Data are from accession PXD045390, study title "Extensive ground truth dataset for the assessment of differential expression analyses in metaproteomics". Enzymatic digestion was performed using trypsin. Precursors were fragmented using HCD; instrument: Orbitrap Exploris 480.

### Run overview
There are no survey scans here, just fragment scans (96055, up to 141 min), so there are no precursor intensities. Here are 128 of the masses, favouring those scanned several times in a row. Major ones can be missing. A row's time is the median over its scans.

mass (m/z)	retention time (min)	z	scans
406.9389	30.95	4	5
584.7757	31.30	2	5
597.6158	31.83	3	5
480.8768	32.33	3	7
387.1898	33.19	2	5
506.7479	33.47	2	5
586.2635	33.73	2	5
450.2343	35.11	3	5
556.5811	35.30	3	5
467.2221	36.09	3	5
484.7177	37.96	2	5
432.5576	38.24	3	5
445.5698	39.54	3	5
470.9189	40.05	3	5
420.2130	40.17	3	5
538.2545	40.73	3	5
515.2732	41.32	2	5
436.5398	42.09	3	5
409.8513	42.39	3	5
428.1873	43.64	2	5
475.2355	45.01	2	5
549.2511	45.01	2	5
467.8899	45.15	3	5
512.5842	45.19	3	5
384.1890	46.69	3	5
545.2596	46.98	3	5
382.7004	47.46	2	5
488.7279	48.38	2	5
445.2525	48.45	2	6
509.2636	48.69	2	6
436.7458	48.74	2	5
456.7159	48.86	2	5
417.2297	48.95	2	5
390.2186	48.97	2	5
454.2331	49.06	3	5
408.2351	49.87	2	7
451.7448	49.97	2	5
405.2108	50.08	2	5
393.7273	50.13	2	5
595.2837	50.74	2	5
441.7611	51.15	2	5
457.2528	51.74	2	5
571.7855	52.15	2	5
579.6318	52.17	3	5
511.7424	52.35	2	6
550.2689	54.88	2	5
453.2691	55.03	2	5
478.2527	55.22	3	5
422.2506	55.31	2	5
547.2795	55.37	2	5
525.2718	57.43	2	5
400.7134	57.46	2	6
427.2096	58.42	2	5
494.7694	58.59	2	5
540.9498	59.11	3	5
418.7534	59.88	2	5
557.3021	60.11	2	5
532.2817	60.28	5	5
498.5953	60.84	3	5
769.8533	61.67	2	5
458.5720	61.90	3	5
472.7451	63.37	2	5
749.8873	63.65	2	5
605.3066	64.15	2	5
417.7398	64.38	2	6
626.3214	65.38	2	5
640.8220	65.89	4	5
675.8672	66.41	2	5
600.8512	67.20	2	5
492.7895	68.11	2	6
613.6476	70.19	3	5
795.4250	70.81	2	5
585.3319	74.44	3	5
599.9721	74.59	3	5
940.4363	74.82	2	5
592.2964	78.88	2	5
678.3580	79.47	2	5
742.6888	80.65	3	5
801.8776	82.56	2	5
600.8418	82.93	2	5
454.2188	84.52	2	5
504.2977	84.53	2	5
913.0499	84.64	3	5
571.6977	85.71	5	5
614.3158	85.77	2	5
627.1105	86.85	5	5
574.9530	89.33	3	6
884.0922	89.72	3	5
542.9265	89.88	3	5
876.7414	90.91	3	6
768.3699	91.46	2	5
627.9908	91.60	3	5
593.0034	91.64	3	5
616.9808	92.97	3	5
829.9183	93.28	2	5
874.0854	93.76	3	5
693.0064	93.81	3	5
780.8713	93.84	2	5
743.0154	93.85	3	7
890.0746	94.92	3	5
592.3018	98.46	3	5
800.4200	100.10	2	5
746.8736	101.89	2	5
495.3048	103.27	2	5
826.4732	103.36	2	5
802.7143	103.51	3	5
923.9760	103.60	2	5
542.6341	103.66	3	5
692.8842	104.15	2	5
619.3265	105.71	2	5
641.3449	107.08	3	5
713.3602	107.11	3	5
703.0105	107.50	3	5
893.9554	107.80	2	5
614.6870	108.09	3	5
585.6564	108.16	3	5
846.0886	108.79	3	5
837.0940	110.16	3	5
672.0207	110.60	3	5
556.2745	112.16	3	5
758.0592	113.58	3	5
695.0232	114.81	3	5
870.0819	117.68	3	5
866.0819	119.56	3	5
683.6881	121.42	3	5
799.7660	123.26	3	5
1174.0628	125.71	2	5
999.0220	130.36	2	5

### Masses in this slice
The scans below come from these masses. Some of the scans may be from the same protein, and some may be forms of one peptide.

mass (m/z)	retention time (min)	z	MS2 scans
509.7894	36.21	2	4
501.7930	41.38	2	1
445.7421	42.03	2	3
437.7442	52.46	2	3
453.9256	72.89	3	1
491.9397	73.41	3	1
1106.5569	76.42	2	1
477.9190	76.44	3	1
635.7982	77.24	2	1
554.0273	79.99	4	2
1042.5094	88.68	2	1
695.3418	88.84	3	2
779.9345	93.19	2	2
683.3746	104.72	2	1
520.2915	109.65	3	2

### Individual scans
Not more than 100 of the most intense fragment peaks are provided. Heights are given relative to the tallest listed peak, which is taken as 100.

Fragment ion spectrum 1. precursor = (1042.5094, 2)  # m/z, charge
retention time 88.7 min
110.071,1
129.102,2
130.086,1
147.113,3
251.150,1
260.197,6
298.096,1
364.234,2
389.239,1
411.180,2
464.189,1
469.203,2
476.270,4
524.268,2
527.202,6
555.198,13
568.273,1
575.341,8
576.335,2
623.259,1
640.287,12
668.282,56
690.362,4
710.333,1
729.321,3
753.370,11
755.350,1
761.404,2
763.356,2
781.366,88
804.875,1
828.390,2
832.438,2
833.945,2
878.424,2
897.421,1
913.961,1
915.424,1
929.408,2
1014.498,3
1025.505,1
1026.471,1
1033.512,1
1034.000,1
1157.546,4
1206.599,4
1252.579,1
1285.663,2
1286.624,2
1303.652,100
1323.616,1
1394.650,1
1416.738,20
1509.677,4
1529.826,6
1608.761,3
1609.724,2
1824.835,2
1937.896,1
Top hit: AGEC(cam)HLIPYPNAADVSELK - 99%
Protein: Dipeptide binding component of ABC transporter (dppA, Q1ML81, Rhizobium johnstonii)
Marked peaks: 110.071 (immonium H), 129.102 (y1-H2O+), 130.086 (y1-NH3+), 147.113 (y1+), 251.150 (HL internal), 260.197 (y2+), 298.096 (C(cam)H internal), 364.234 (HLI internal), 389.239 (y3+), 411.180 (C(cam)HL internal), 469.203 (PNAAD internal), 476.270 (y4+), 524.268 (C(cam)HLI internal), 527.202 (a5+), 555.198 (b5+), 568.273 (PNAADV internal), 575.341 (y5+), 640.287 (a6+), 668.282 (b6+), 690.362 (y6+), 753.370 (a7+), 755.350 (b14++), 761.404 (y7+), 763.356 (b7-H2O+), 781.366 (b7+), 804.875 (b15++), 832.438 (y8+), 833.945 (y15++), 878.424 (b8+), 913.961 (y16++), 1033.512 (parent-H2O++), 1034.000 (parent-NH3++), 1206.599 (y11+), 1252.579 (b11+), 1286.624 (y12-NH3+), 1303.652 (y12+), 1323.616 (b12+), 1394.650 (b13+), 1416.738 (y13+), 1509.677 (b14+), 1529.826 (y14+), 1608.761 (b15+), 1824.835 (b17+), 1937.896 (b18+)

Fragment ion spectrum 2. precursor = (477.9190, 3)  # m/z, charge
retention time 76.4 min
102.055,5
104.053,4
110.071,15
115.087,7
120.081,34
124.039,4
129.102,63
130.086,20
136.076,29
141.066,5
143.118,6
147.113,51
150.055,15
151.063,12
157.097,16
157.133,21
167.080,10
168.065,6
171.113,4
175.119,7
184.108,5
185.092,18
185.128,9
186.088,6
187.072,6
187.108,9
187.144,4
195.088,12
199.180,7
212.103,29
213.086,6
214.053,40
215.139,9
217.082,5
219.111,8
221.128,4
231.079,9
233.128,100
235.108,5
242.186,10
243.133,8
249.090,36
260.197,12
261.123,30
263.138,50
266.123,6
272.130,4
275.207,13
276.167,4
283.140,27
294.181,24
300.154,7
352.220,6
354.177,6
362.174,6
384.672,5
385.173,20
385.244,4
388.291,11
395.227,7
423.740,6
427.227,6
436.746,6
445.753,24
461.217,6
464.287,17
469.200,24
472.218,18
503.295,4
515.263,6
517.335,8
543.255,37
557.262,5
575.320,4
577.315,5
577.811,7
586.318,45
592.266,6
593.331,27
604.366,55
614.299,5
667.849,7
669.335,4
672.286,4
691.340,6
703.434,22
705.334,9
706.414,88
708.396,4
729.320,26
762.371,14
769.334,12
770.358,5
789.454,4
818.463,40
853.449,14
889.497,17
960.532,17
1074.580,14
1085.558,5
Top hit: PYPNAADVSELKK - 99%
Protein: Dipeptide binding component of ABC transporter (dppA, Q1ML81, Rhizobium johnstonii)
Marked peaks: 102.055 (immonium E), 129.102 (y1-H2O+), 130.086 (y1-NH3+), 136.076 (immonium Y), 147.113 (y1+), 233.128 (a2+), 261.123 (b2+), 275.207 (y2+), 283.140 (PNA internal), 352.220 (y6++), 354.177 (PNAA internal), 388.291 (y3+), 472.218 (b4+), 515.263 (a5+), 517.335 (y4+), 543.255 (b5+), 577.315 (y11-H2O++), 577.811 (y11-NH3++), 586.318 (y11++), 604.366 (y5+), 614.299 (b6+), 667.849 (y12++), 703.434 (y6+), 729.320 (b7+), 818.463 (y7+), 889.497 (y8+), 960.532 (y9+), 1074.580 (y10+)

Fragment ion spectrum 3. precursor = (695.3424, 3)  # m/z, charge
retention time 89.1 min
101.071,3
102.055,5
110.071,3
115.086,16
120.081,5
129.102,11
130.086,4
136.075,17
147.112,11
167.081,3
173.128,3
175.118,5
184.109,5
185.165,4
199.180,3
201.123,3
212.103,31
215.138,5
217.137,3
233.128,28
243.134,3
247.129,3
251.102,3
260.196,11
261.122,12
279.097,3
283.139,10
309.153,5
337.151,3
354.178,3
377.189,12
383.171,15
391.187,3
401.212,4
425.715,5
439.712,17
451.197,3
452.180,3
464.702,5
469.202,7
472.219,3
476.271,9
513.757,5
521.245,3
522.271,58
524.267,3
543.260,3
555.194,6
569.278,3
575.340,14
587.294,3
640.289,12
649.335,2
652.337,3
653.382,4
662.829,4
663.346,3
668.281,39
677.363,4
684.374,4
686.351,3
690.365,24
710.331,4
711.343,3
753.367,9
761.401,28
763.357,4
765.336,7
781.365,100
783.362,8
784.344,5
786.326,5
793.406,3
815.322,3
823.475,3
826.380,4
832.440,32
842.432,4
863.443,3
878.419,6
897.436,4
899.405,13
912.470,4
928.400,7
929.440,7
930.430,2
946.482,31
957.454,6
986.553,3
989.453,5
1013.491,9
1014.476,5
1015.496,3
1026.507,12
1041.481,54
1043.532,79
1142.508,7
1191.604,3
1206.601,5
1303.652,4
Same neutral mass as scan 1, at another charge and at about the same time. The peaks in common include scan 1's y2+, y4+, y5+, y6+, y7+, y8+, y11+ and y12+.
Top hit: AGEC(cam)HLIPYPNAADVSELK - 99%
Protein: Dipeptide binding component of ABC transporter (dppA, Q1ML81, Rhizobium johnstonii)
Marked peaks: 101.071 (a2+), 102.055 (immonium E), 110.071 (immonium H), 129.102 (y1-H2O+), 130.086 (y1-NH3+), 136.075 (immonium Y), 147.112 (y1+), 184.109 (PN-CO internal), 212.103 (PN internal), 215.138 (EL-CO internal), 233.128 (PY-CO internal), 243.134 (EL internal), 260.196 (y2+), 261.122 (PY internal), 283.139 (PNA internal), 354.178 (PNAA internal), 391.187 (b7++), 439.712 (b8++), 469.202 (PNAAD internal), 472.219 (PYPN internal), 476.271 (y4+), 513.757 (y10-NH3++), 521.245 (b9++), 522.271 (y10++), 524.267 (C(cam)HLI internal), 555.194 (b5+), 575.340 (y5+), 640.289 (a6+), 668.281 (b6+), 690.365 (y6+), 753.367 (a7+), 761.401 (y7+), 763.357 (b7-H2O+), 781.365 (b7+), 832.440 (y8+), 878.419 (b8+), 946.482 (y9+), 1013.491 (a9+), 1026.507 (y10-NH3+), 1041.481 (b9+), 1043.532 (y10+), 1206.601 (y11+), 1303.652 (y12+)

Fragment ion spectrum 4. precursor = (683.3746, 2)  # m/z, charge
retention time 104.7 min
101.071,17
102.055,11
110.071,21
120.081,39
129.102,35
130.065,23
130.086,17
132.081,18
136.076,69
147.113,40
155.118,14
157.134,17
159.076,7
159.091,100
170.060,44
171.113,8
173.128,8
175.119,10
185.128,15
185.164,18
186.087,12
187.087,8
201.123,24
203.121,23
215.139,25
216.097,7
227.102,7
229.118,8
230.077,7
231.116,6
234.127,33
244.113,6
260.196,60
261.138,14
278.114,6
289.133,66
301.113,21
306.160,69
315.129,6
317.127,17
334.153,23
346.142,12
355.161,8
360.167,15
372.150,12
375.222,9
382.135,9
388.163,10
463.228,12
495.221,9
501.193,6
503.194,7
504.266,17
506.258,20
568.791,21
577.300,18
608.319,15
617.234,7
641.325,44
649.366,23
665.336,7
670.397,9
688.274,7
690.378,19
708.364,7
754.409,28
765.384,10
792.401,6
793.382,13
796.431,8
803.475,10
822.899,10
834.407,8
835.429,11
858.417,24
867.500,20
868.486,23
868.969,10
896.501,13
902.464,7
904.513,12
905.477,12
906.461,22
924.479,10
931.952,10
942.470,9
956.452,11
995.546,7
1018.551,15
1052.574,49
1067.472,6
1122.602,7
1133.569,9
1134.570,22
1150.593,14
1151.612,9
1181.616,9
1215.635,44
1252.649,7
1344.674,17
Top hit: LAYNTLIAPFDK - 99%
Protein: Dipeptide binding component of ABC transporter (dppA, Q1ML81, Rhizobium johnstonii)
Marked peaks: 120.081 (immonium F), 129.102 (y1-H2O+), 130.086 (y1-NH3+), 136.076 (immonium Y), 147.113 (y1+), 157.134 (a2+), 185.128 (b2+), 506.258 (y4+), 577.300 (y5+), 690.378 (y6+), 803.475 (y7+), 904.513 (y8+), 1018.551 (y9+), 1181.616 (y10+), 1252.649 (y11+)

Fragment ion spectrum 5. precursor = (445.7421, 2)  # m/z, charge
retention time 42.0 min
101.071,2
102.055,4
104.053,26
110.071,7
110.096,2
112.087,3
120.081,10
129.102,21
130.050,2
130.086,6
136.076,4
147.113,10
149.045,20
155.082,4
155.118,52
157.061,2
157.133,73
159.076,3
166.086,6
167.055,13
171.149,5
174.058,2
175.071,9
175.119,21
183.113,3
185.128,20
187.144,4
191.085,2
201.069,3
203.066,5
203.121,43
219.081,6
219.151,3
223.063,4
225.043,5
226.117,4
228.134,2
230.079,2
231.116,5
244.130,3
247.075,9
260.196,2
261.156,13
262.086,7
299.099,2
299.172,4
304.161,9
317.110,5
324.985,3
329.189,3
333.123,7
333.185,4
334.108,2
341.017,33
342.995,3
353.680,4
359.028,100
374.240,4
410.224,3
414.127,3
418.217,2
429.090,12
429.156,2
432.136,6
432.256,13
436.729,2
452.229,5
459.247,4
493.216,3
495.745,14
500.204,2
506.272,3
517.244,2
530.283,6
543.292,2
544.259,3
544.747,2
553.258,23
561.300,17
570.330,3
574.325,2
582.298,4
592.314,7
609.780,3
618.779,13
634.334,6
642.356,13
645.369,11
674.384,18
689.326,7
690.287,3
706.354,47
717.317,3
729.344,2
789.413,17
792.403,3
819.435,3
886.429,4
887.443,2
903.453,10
Top hit: ALNM(ox)AINK - 99%
Protein: Dipeptide binding component of ABC transporter (dppA, Q1ML81, Rhizobium johnstonii)
Marked peaks: 104.053 (immonium M), 129.102 (y1-H2O+), 130.086 (y1-NH3+), 147.113 (y1+), 157.133 (a2+), 185.128 (b2+), 244.130 (y2-NH3+), 261.156 (y2+), 299.172 (b3+), 333.123 (NM(ox)A internal), 353.680 (y6++), 374.240 (y3+), 410.224 (y7++), 517.244 (b5+), 592.314 (y5+), 642.356 (y6-CH4SO+), 689.326 (y6-NH3+), 706.354 (y6+), 819.435 (y7+)
Likely co-fragmented peptide: VMDSNDLEKER, charge 3, m/z 445.88; its peaks: 175.119 (y1+), 231.116 (b2+), 304.161 (y2+), 432.256 (y3+), 561.300 (y4+), 674.384 (y5+), 789.413 (y6+), 903.453 (y7+)

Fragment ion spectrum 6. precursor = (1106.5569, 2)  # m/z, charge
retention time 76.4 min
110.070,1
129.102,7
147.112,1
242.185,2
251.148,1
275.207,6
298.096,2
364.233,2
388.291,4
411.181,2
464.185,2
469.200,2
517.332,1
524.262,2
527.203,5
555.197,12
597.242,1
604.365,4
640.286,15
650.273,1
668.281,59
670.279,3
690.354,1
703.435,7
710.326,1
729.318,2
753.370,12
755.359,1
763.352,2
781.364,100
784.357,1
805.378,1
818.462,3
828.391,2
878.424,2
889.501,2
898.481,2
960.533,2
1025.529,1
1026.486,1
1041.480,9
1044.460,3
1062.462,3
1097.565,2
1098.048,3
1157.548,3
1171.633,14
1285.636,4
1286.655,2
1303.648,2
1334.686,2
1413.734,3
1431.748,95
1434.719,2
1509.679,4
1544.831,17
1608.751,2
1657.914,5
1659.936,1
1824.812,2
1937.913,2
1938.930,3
Relative to scan 3, the neutral mass is about 128.09 Da heavier. The peaks in common include scan 3's b5+, b6+, b7+, b8+, b9+ and y1+. Shifted by that mass: scan 3's y2+ to 388.291 (y3+ here), y4+ to 604.365 (y5+ here), y5+ to 703.435 (y6+ here), y6+ to 818.462 (y7+ here), y7+ to 889.501 (y8+ here).
Top hit: AGEC(cam)HLIPYPNAADVSELKK - 99%
Protein: Dipeptide binding component of ABC transporter (dppA, Q1ML81, Rhizobium johnstonii)
Marked peaks: 110.070 (immonium H), 129.102 (y1-H2O+), 147.112 (y1+), 242.185 (LK internal), 251.148 (HL internal), 275.207 (y2+), 298.096 (C(cam)H internal), 364.233 (HLI internal), 388.291 (y3+), 411.181 (C(cam)HL internal), 469.200 (PNAAD internal), 517.332 (y4+), 524.262 (C(cam)HLI internal), 527.203 (a5+), 555.197 (b5+), 604.365 (y5+), 640.286 (a6+), 650.273 (b6-H2O+), 668.281 (b6+), 703.435 (y6+), 753.370 (a7+), 763.352 (b7-H2O+), 781.364 (b7+), 818.462 (y7+), 878.424 (b8+), 889.501 (y8+), 960.533 (y9+), 1041.480 (b9+), 1098.048 (parent-NH3++), 1171.633 (y11+), 1334.686 (y12+), 1413.734 (y13-H2O+), 1431.748 (y13+), 1509.679 (b14+), 1544.831 (y14+), 1608.751 (b15+), 1657.914 (y15+), 1824.812 (b17+), 1937.913 (b18+), 1938.930 (b18+ iso1)

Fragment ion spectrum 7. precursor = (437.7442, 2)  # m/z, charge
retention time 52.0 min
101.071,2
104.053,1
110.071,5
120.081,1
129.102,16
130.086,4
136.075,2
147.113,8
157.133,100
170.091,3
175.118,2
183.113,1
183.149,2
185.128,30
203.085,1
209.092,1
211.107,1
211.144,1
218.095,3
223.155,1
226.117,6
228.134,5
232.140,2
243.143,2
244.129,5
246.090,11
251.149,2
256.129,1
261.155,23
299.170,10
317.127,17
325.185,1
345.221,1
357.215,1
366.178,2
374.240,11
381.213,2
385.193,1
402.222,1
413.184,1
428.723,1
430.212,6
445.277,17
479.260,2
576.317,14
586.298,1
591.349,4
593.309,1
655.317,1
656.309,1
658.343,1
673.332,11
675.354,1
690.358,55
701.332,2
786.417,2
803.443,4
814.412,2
Compared with scan 5, this peptide measures about 16.00 Da lighter. Shared peaks include that scan's b2+, b3+, y1+, y2+ and y3+. Shifted by that mass, divided by the ion's charge: that scan's y5+ to 576.317, y6+ to 690.358, y7+ to 803.443, y7++ to 402.222.
Top hit: ALNMAINK - 99%
Protein: Dipeptide binding component of ABC transporter (dppA, Q1ML81, Rhizobium johnstonii)
Marked peaks: 104.053 (immonium M), 129.102 (y1-H2O+), 130.086 (y1-NH3+), 147.113 (y1+), 157.133 (a2+), 185.128 (b2+), 203.085 (MA internal), 218.095 (NM-CO internal), 228.134 (LN internal), 243.143 (y2-H2O+), 244.129 (y2-NH3+), 246.090 (NM internal), 261.155 (y2+), 299.170 (b3+), 317.127 (NMA internal), 357.215 (y3-NH3+), 374.240 (y3+), 402.222 (y7++), 413.184 (b4-NH3+), 430.212 (b4+), 445.277 (y4+), 576.317 (y5+), 673.332 (y6-NH3+), 690.358 (y6+), 786.417 (y7-NH3+), 803.443 (y7+)
Likely co-fragmented peptide: HLDLNKPIYAK, charge 3, m/z 437.92; its peaks: 251.149 (b2+), 366.178 (b3+), 381.213 (y3+), 479.260 (b4+), 591.349 (y5+)

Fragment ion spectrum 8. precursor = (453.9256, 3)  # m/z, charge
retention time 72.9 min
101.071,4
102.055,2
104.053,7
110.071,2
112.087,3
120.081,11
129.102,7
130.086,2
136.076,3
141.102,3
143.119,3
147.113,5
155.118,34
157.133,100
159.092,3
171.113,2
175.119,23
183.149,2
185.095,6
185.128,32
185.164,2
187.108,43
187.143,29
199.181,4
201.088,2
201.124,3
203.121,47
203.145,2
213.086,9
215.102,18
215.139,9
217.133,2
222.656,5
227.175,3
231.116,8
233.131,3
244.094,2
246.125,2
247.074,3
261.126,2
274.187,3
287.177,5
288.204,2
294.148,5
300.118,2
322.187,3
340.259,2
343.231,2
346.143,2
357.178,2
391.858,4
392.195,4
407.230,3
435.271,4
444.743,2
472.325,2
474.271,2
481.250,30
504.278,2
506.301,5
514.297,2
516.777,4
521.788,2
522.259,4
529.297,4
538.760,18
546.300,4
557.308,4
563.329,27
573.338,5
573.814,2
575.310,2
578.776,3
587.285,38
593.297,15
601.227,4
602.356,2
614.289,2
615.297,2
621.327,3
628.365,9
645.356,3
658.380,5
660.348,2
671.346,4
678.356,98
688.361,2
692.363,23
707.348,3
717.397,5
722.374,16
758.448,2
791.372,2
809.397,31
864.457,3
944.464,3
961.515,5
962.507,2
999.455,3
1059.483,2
Top hit: TLIAPFDKAEVR - 90%
Protein: Dipeptide binding component of ABC transporter (dppA, Q1ML81, Rhizobium johnstonii)
Marked peaks: 102.055 (immonium E), 112.087 (immonium R-NH3), 120.081 (immonium F), 175.119 (y1+), 187.143 (a2+), 215.139 (b2+), 274.187 (y2+), 474.271 (y4+), 481.250 (y8++), 516.777 (y9++), 602.356 (y5+), 717.397 (y6+), 864.457 (y7+), 961.515 (y8+)

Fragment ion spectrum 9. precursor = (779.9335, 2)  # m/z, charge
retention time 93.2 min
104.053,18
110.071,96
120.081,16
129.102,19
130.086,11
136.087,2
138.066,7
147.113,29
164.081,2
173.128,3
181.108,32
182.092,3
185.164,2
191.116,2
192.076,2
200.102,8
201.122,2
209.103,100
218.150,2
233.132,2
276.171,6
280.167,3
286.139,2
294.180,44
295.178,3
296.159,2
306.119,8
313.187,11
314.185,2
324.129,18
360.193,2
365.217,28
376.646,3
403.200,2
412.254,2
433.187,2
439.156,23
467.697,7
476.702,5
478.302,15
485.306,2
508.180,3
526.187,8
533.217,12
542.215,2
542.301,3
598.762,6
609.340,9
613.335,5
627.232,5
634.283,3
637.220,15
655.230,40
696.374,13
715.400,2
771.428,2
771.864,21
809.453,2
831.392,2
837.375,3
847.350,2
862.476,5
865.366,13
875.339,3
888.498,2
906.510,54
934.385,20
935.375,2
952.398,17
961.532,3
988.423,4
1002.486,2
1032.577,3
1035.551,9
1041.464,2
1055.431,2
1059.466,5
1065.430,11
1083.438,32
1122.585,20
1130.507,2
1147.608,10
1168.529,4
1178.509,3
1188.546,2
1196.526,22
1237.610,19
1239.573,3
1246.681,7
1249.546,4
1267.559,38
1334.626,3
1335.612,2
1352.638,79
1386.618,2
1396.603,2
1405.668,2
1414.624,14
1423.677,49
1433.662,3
Top hit: QAIVDAVFQGAAAVAK - 90%
Protein: Dipeptide binding component of ABC transporter (dppA, Q1ML81, Rhizobium johnstonii)
Marked peaks: 120.081 (immonium F), 129.102 (y1-H2O+), 130.086 (y1-NH3+), 147.113 (y1+), 182.092 (b2-H2O+), 200.102 (b2+), 201.122 (y2-NH3+), 218.150 (y2+), 295.178 (b3-H2O+), 296.159 (b3-NH3+), 313.187 (b3+), 412.254 (b4+), 862.476 (y9+), 1032.577 (y11+), 1147.608 (y12+), 1246.681 (y13+)
Likely co-fragmented peptide: HADDSEPLSMLAFK, charge 2, m/z 780.87; its peaks: 209.103 (b2+), 294.180 (y2+), 324.129 (b3+), 365.217 (y3+), 439.156 (b4+), 478.302 (y4+), 526.187 (b5+), 609.340 (y5+), 655.230 (b6+), 696.374 (y6+), 809.453 (y7+), 865.366 (b8+), 906.510 (y8+), 952.398 (b9+), 1035.551 (y9+), 1083.438 (b10+), 1122.585 (y10+), 1196.526 (b11+), 1237.610 (y11+), 1267.559 (b12+), 1352.638 (y12+), 1414.624 (b13+), 1423.677 (y13+)

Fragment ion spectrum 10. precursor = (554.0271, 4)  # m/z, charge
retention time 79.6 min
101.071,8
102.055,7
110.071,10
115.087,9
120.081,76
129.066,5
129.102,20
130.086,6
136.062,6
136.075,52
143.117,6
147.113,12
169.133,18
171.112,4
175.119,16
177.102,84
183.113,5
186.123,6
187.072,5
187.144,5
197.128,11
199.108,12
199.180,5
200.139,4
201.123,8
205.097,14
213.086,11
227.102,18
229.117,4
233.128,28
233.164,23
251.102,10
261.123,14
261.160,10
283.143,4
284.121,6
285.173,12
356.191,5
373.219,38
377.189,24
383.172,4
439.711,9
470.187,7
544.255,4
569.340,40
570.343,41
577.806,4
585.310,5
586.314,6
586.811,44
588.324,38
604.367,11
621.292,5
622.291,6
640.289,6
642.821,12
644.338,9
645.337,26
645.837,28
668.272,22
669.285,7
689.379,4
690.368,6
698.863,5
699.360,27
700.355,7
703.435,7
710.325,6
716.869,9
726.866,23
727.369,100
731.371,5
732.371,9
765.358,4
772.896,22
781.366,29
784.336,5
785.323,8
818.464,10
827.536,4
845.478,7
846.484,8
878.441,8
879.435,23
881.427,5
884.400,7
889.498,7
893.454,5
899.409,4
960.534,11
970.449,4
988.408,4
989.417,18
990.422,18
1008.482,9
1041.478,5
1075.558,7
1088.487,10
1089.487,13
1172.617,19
Relative to scan 6, this peptide measures about 0.98 Da heavier. Shared peaks include that scan's b7+, b9+, y1+, y5+, y6+, y7+, y8+ and y9+. Shifted by that mass: that scan's y11+ to 1172.617.
Top hit: AGEC(cam)HLIPYPN(deam)AADVSELKK - 98%
Protein: Dipeptide binding component of ABC transporter (dppA, Q1ML81, Rhizobium johnstonii)
Marked peaks: 101.071 (a2+), 102.055 (immonium E), 110.071 (immonium H), 129.066 (b2+), 129.102 (y1-H2O+), 130.086 (y1-NH3+), 136.075 (immonium Y), 147.113 (y1+), 439.711 (b8++), 577.806 (y11-H2O++), 586.811 (y11++), 604.367 (y5+), 703.435 (y6+), 716.869 (y13++), 781.366 (b7+), 818.464 (y7+), 889.498 (y8+), 960.534 (y9+), 1041.478 (b9+), 1075.558 (y10+), 1172.617 (y11+)

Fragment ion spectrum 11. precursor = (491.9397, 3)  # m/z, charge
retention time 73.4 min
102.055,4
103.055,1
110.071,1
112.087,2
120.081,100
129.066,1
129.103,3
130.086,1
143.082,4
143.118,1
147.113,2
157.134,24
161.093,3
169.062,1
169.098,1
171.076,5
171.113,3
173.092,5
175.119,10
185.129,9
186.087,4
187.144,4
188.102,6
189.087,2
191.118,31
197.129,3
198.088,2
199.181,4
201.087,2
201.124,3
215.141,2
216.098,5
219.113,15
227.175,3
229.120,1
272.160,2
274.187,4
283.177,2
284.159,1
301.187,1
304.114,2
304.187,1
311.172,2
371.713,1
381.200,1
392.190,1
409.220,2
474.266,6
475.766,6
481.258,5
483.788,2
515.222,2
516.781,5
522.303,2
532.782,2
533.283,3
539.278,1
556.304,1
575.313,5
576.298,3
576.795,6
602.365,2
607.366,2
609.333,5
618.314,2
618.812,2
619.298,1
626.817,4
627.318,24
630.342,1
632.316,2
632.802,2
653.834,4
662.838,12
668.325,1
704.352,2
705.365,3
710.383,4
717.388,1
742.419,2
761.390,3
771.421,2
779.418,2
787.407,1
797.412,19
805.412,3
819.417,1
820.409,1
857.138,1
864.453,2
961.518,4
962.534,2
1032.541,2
Against scan 8, the neutral mass is about 114.04 Da heavier. The peaks in common include scan 8's y2+, y4+, y5+, y6+, y7+, y8+, y8++ and y9++.
Top hit: NTLIAPFDKAEVR - 98%
Protein: Dipeptide binding component of ABC transporter (dppA, Q1ML81, Rhizobium johnstonii)
Marked peaks: 102.055 (immonium E), 112.087 (immonium R-NH3), 120.081 (immonium F), 175.119 (y1+), 188.102 (a2+), 198.088 (b2-H2O+), 216.098 (b2+), 229.120 (y4-NH3++), 274.187 (y2+), 301.187 (a3+), 311.172 (b3-H2O+), 474.266 (y4+), 481.258 (y8++), 516.781 (y9++), 602.365 (y5+), 717.388 (y6+), 864.453 (y7+), 961.518 (y8+), 1032.541 (y9+)

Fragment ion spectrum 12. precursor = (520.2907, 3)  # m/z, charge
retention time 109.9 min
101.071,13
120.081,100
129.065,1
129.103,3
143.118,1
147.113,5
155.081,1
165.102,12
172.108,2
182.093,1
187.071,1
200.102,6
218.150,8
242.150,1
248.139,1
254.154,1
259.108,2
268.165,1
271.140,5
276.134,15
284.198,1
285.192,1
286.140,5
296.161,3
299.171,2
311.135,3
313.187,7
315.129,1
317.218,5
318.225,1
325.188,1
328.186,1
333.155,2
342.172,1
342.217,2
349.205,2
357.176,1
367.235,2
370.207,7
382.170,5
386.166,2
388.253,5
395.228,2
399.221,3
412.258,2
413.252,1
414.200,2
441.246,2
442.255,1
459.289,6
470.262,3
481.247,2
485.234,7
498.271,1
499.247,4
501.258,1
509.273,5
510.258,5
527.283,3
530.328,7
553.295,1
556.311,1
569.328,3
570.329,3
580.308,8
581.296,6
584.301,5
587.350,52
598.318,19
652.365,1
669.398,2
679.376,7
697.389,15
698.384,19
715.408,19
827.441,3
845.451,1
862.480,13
The same neutral mass as scan 9, in a different charge state, but 17 min later. Shared peaks include that scan's b2+, b3+, b4+, y1+, y2+ and y9+.
Top hit: QAIVDAVFQGAAAVAK - 99%
Protein: Dipeptide binding component of ABC transporter (dppA, Q1ML81, Rhizobium johnstonii)
Marked peaks: 101.071 (a1+), 120.081 (immonium F), 129.065 (GA internal), 129.103 (y1-H2O+), 147.113 (y1+), 172.108 (a2+), 182.093 (b2-H2O+), 187.071 (DA internal), 200.102 (b2+), 218.150 (y2+), 242.150 (AAV internal), 248.139 (FQ-CO internal), 271.140 (GAAA internal), 276.134 (FQ internal), 284.198 (AIV internal), 285.192 (a3+), 286.140 (VDA internal), 296.161 (b3-NH3+), 313.187 (b3+), 317.218 (y3+), 328.186 (IVD internal), 333.155 (FQG internal), 388.253 (y4+), 395.228 (b4-NH3+), 399.221 (AIVD internal), 412.258 (b4+), 459.289 (y5+), 509.273 (b5-H2O+), 510.258 (b5-NH3+), 527.283 (b5+), 530.328 (y6+), 570.329 (y7-NH3+), 580.308 (b6-H2O+), 581.296 (b6-NH3+), 587.350 (y7+), 598.318 (b6+), 679.376 (b7-H2O+), 697.389 (b7+), 698.384 (y8-NH3+), 715.408 (y8+), 845.451 (y9-NH3+), 862.480 (y9+)

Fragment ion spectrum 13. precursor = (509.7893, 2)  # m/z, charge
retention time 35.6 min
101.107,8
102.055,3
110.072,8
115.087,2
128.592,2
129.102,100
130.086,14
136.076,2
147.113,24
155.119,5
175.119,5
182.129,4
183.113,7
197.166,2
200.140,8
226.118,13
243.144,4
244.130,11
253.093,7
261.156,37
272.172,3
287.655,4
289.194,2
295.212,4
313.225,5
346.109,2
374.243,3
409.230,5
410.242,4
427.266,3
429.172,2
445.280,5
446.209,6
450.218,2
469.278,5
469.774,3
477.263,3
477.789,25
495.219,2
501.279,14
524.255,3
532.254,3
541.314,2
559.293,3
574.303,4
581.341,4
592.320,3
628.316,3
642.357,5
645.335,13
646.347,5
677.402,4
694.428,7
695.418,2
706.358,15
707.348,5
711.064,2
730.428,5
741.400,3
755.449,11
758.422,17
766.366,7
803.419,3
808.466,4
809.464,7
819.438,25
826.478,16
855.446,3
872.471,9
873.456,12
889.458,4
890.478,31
Relative to scan 5, this peptide measures about 128.09 Da heavier. The peaks in common include that scan's y1+, y2+, y3+, y5+, y6+ and y7+. Shifted by that mass: that scan's b2+ to 313.225 (b3+ here), b3+ to 427.266 (b4+ here), b5+ to 645.335 (b6+ here).
Top hit: KALNM(ox)AINK - 99%
Protein: Dipeptide binding component of ABC transporter (dppA, Q1ML81, Rhizobium johnstonii)
Marked peaks: 101.107 (a1+), 129.102 (y1-H2O+), 130.086 (y1-NH3+), 147.113 (y1+), 182.129 (b2-H2O+), 183.113 (b2-NH3+), 200.140 (b2+), 243.144 (y2-H2O+), 244.130 (y2-NH3+), 261.156 (y2+), 287.655 (b5++), 295.212 (b3-H2O+), 313.225 (b3+), 374.243 (y3+), 410.242 (b4-NH3+), 427.266 (b4+), 445.280 (y4+), 446.209 (ALNM(ox) internal), 477.789 (parent-CH4SO++), 501.279 (parent-NH3++), 574.303 (b5+), 581.341 (b6-CH4SO+), 592.320 (y5+), 628.316 (b6-NH3+), 642.357 (y6-CH4SO+), 645.335 (b6+), 694.428 (b7-CH4SO+), 706.358 (y6+), 730.428 (a7+), 741.400 (b7-NH3+), 758.422 (b7+), 808.466 (b8-CH4SO+), 819.438 (y7+), 826.478 (y8-CH4SO+), 855.446 (b8-NH3+), 872.471 (b8+), 873.456 (y8-NH3+), 890.478 (y8+)

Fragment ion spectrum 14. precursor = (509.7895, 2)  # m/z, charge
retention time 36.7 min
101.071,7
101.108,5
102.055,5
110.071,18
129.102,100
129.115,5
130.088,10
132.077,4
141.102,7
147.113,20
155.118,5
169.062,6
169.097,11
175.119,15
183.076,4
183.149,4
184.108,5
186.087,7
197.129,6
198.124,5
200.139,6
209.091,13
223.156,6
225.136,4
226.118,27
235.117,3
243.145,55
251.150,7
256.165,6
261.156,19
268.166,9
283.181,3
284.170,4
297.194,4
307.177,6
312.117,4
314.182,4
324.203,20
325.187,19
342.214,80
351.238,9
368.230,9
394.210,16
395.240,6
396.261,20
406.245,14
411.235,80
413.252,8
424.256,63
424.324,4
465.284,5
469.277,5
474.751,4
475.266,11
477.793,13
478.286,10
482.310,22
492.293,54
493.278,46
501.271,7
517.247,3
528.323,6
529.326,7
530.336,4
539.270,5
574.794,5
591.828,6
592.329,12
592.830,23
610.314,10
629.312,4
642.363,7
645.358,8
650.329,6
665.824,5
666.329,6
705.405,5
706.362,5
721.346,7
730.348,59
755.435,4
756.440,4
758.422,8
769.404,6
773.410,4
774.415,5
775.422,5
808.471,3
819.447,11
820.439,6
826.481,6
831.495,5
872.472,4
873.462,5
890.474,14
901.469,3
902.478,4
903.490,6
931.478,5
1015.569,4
Same precursor as scan 13. Recurring here: scan 13's b2+, b7+, b8+, y1+, y2+, y6+, y7+ and y8+.
Top hit: KALNM(ox)AINK - 90%
Protein: Dipeptide binding component of ABC transporter (dppA, Q1ML81, Rhizobium johnstonii)
Marked peaks: 101.108 (a1+), 129.102 (y1-H2O+), 130.088 (y1-NH3+), 147.113 (y1+), 200.139 (b2+), 243.145 (y2-H2O+), 261.156 (y2+), 477.793 (parent-CH4SO++), 501.271 (parent-NH3++), 706.362 (y6+), 758.422 (b7+), 808.471 (b8-CH4SO+), 819.447 (y7+), 826.481 (y8-CH4SO+), 872.472 (b8+), 873.462 (y8-NH3+), 890.474 (y8+)

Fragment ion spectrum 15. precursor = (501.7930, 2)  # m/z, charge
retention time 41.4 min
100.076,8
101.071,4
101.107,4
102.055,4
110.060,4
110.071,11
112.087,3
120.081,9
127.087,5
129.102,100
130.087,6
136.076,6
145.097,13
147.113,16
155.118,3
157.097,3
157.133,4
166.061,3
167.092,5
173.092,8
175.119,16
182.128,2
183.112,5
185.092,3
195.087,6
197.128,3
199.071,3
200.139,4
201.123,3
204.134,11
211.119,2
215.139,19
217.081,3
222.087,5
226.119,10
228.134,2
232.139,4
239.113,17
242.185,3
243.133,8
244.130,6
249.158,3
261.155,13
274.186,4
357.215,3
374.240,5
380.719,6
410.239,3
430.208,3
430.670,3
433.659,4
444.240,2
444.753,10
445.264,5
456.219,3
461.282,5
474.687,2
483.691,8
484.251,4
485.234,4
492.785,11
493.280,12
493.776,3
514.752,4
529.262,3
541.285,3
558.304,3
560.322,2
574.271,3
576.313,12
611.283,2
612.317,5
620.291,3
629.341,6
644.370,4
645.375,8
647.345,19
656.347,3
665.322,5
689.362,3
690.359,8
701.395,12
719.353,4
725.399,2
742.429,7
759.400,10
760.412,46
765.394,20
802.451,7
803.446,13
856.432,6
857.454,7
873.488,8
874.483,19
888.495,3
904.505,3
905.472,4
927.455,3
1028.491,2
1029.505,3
Relative to scan 13, this peptide measures about 15.99 Da lighter. The peaks in common include that scan's b2+, y1+, y2+ and y3+. Moved by the same mass: scan 13's b5+ to 558.304, b6+ to 629.341, b7+ to 742.429, y5+ to 576.313, y6+ to 690.359.
Top hit: KALNMAINK - 99%
Protein: Dipeptide binding component of ABC transporter (dppA, Q1ML81, Rhizobium johnstonii)
Marked peaks: 101.107 (a1+), 129.102 (y1-H2O+), 130.087 (y1-NH3+), 147.113 (y1+), 182.128 (b2-H2O+), 183.112 (b2-NH3+), 200.139 (b2+), 244.130 (y2-NH3+), 261.155 (y2+), 357.215 (y3-NH3+), 374.240 (y3+), 410.239 (b4-NH3+), 430.208 (ALNM internal), 492.785 (parent-H2O++), 493.280 (parent-NH3++), 541.285 (b5-NH3+), 558.304 (b5+), 576.313 (y5+), 612.317 (b6-NH3+), 629.341 (b6+), 690.359 (y6+), 725.399 (b7-NH3+), 742.429 (b7+), 803.446 (y7+), 857.454 (y8-NH3+), 874.483 (y8+)

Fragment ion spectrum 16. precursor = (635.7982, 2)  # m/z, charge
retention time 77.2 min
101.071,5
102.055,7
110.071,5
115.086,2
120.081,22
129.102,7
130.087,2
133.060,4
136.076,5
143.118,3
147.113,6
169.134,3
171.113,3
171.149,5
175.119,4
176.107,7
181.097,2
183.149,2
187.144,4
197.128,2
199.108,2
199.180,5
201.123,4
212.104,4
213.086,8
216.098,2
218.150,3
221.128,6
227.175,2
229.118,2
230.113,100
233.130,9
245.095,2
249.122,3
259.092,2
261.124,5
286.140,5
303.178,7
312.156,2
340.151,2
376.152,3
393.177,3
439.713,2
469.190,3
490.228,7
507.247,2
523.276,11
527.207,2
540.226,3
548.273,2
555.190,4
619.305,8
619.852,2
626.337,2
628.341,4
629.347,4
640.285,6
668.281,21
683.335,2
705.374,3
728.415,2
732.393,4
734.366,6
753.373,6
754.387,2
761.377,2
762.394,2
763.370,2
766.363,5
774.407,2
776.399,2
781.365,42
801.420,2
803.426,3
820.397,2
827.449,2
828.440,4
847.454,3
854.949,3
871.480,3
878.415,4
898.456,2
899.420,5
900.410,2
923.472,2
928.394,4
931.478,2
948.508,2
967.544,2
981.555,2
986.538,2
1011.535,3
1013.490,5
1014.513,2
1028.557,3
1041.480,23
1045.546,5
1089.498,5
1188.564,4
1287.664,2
Against scan 1, the neutral mass is about 813.42 Da lighter. Recurring here: scan 1's b6+, b7+ and b8+. Shifted by that mass, divided by the ion's charge: scan 1's y11+ to 393.177 (y3+ here), y12+ to 490.228 (y4+ here), y16++ to 507.247 (y8++ here).
Top hit: AGEC(cam)HLIPYPN - 99%
Protein: Dipeptide binding component of ABC transporter (dppA, Q1ML81, Rhizobium johnstonii)
Marked peaks: 101.071 (a2+), 102.055 (immonium E), 110.071 (immonium H), 133.060 (y1+), 136.076 (immonium Y), 199.180 (LI-CO internal), 212.104 (y2-H2O+), 213.086 (y2-NH3+), 227.175 (LI internal), 230.113 (y2+), 233.130 (PY-CO internal), 261.124 (PY internal), 376.152 (y3-NH3+), 393.177 (y3+), 439.713 (b8++), 490.228 (y4+), 507.247 (y8++), 540.226 (EC(cam)HL internal), 640.285 (a6+), 668.281 (b6+), 753.373 (a7+), 781.365 (b7+), 878.415 (b8+), 1013.490 (y8+), 1041.480 (b9+)

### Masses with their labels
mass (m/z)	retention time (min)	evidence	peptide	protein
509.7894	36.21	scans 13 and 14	KALNM(ox)AINK	dppA
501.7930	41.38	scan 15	KALNMAINK	dppA
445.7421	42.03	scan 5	ALNM(ox)AINK	dppA
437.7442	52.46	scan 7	ALNMAINK	dppA
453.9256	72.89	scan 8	TLIAPFDKAEVR	dppA
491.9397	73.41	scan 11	NTLIAPFDKAEVR	dppA
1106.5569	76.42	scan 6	AGEC(cam)HLIPYPNAADVSELKK	dppA
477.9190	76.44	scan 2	PYPNAADVSELKK	dppA
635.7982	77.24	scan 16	AGEC(cam)HLIPYPN	dppA
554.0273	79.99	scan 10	AGEC(cam)HLIPYPN(deam)AADVSELKK	dppA
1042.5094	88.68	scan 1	AGEC(cam)HLIPYPNAADVSELK	dppA
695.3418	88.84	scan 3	AGEC(cam)HLIPYPNAADVSELK	dppA
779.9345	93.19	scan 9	QAIVDAVFQGAAAVAK	dppA
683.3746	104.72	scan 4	LAYNTLIAPFDK	dppA
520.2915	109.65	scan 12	QAIVDAVFQGAAAVAK	dppA

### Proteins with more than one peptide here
- Scans 1, 2, 3, 4, 5, 6, 7, 8, 9, 10, 11, 12, 13, 14, 15 and 16: 10 peptides of Dipeptide binding component of ABC transporter (dppA, Q1ML81, Rhizobium johnstonii). These scans cover residues 255-274 and 291-331 of its 531 residues.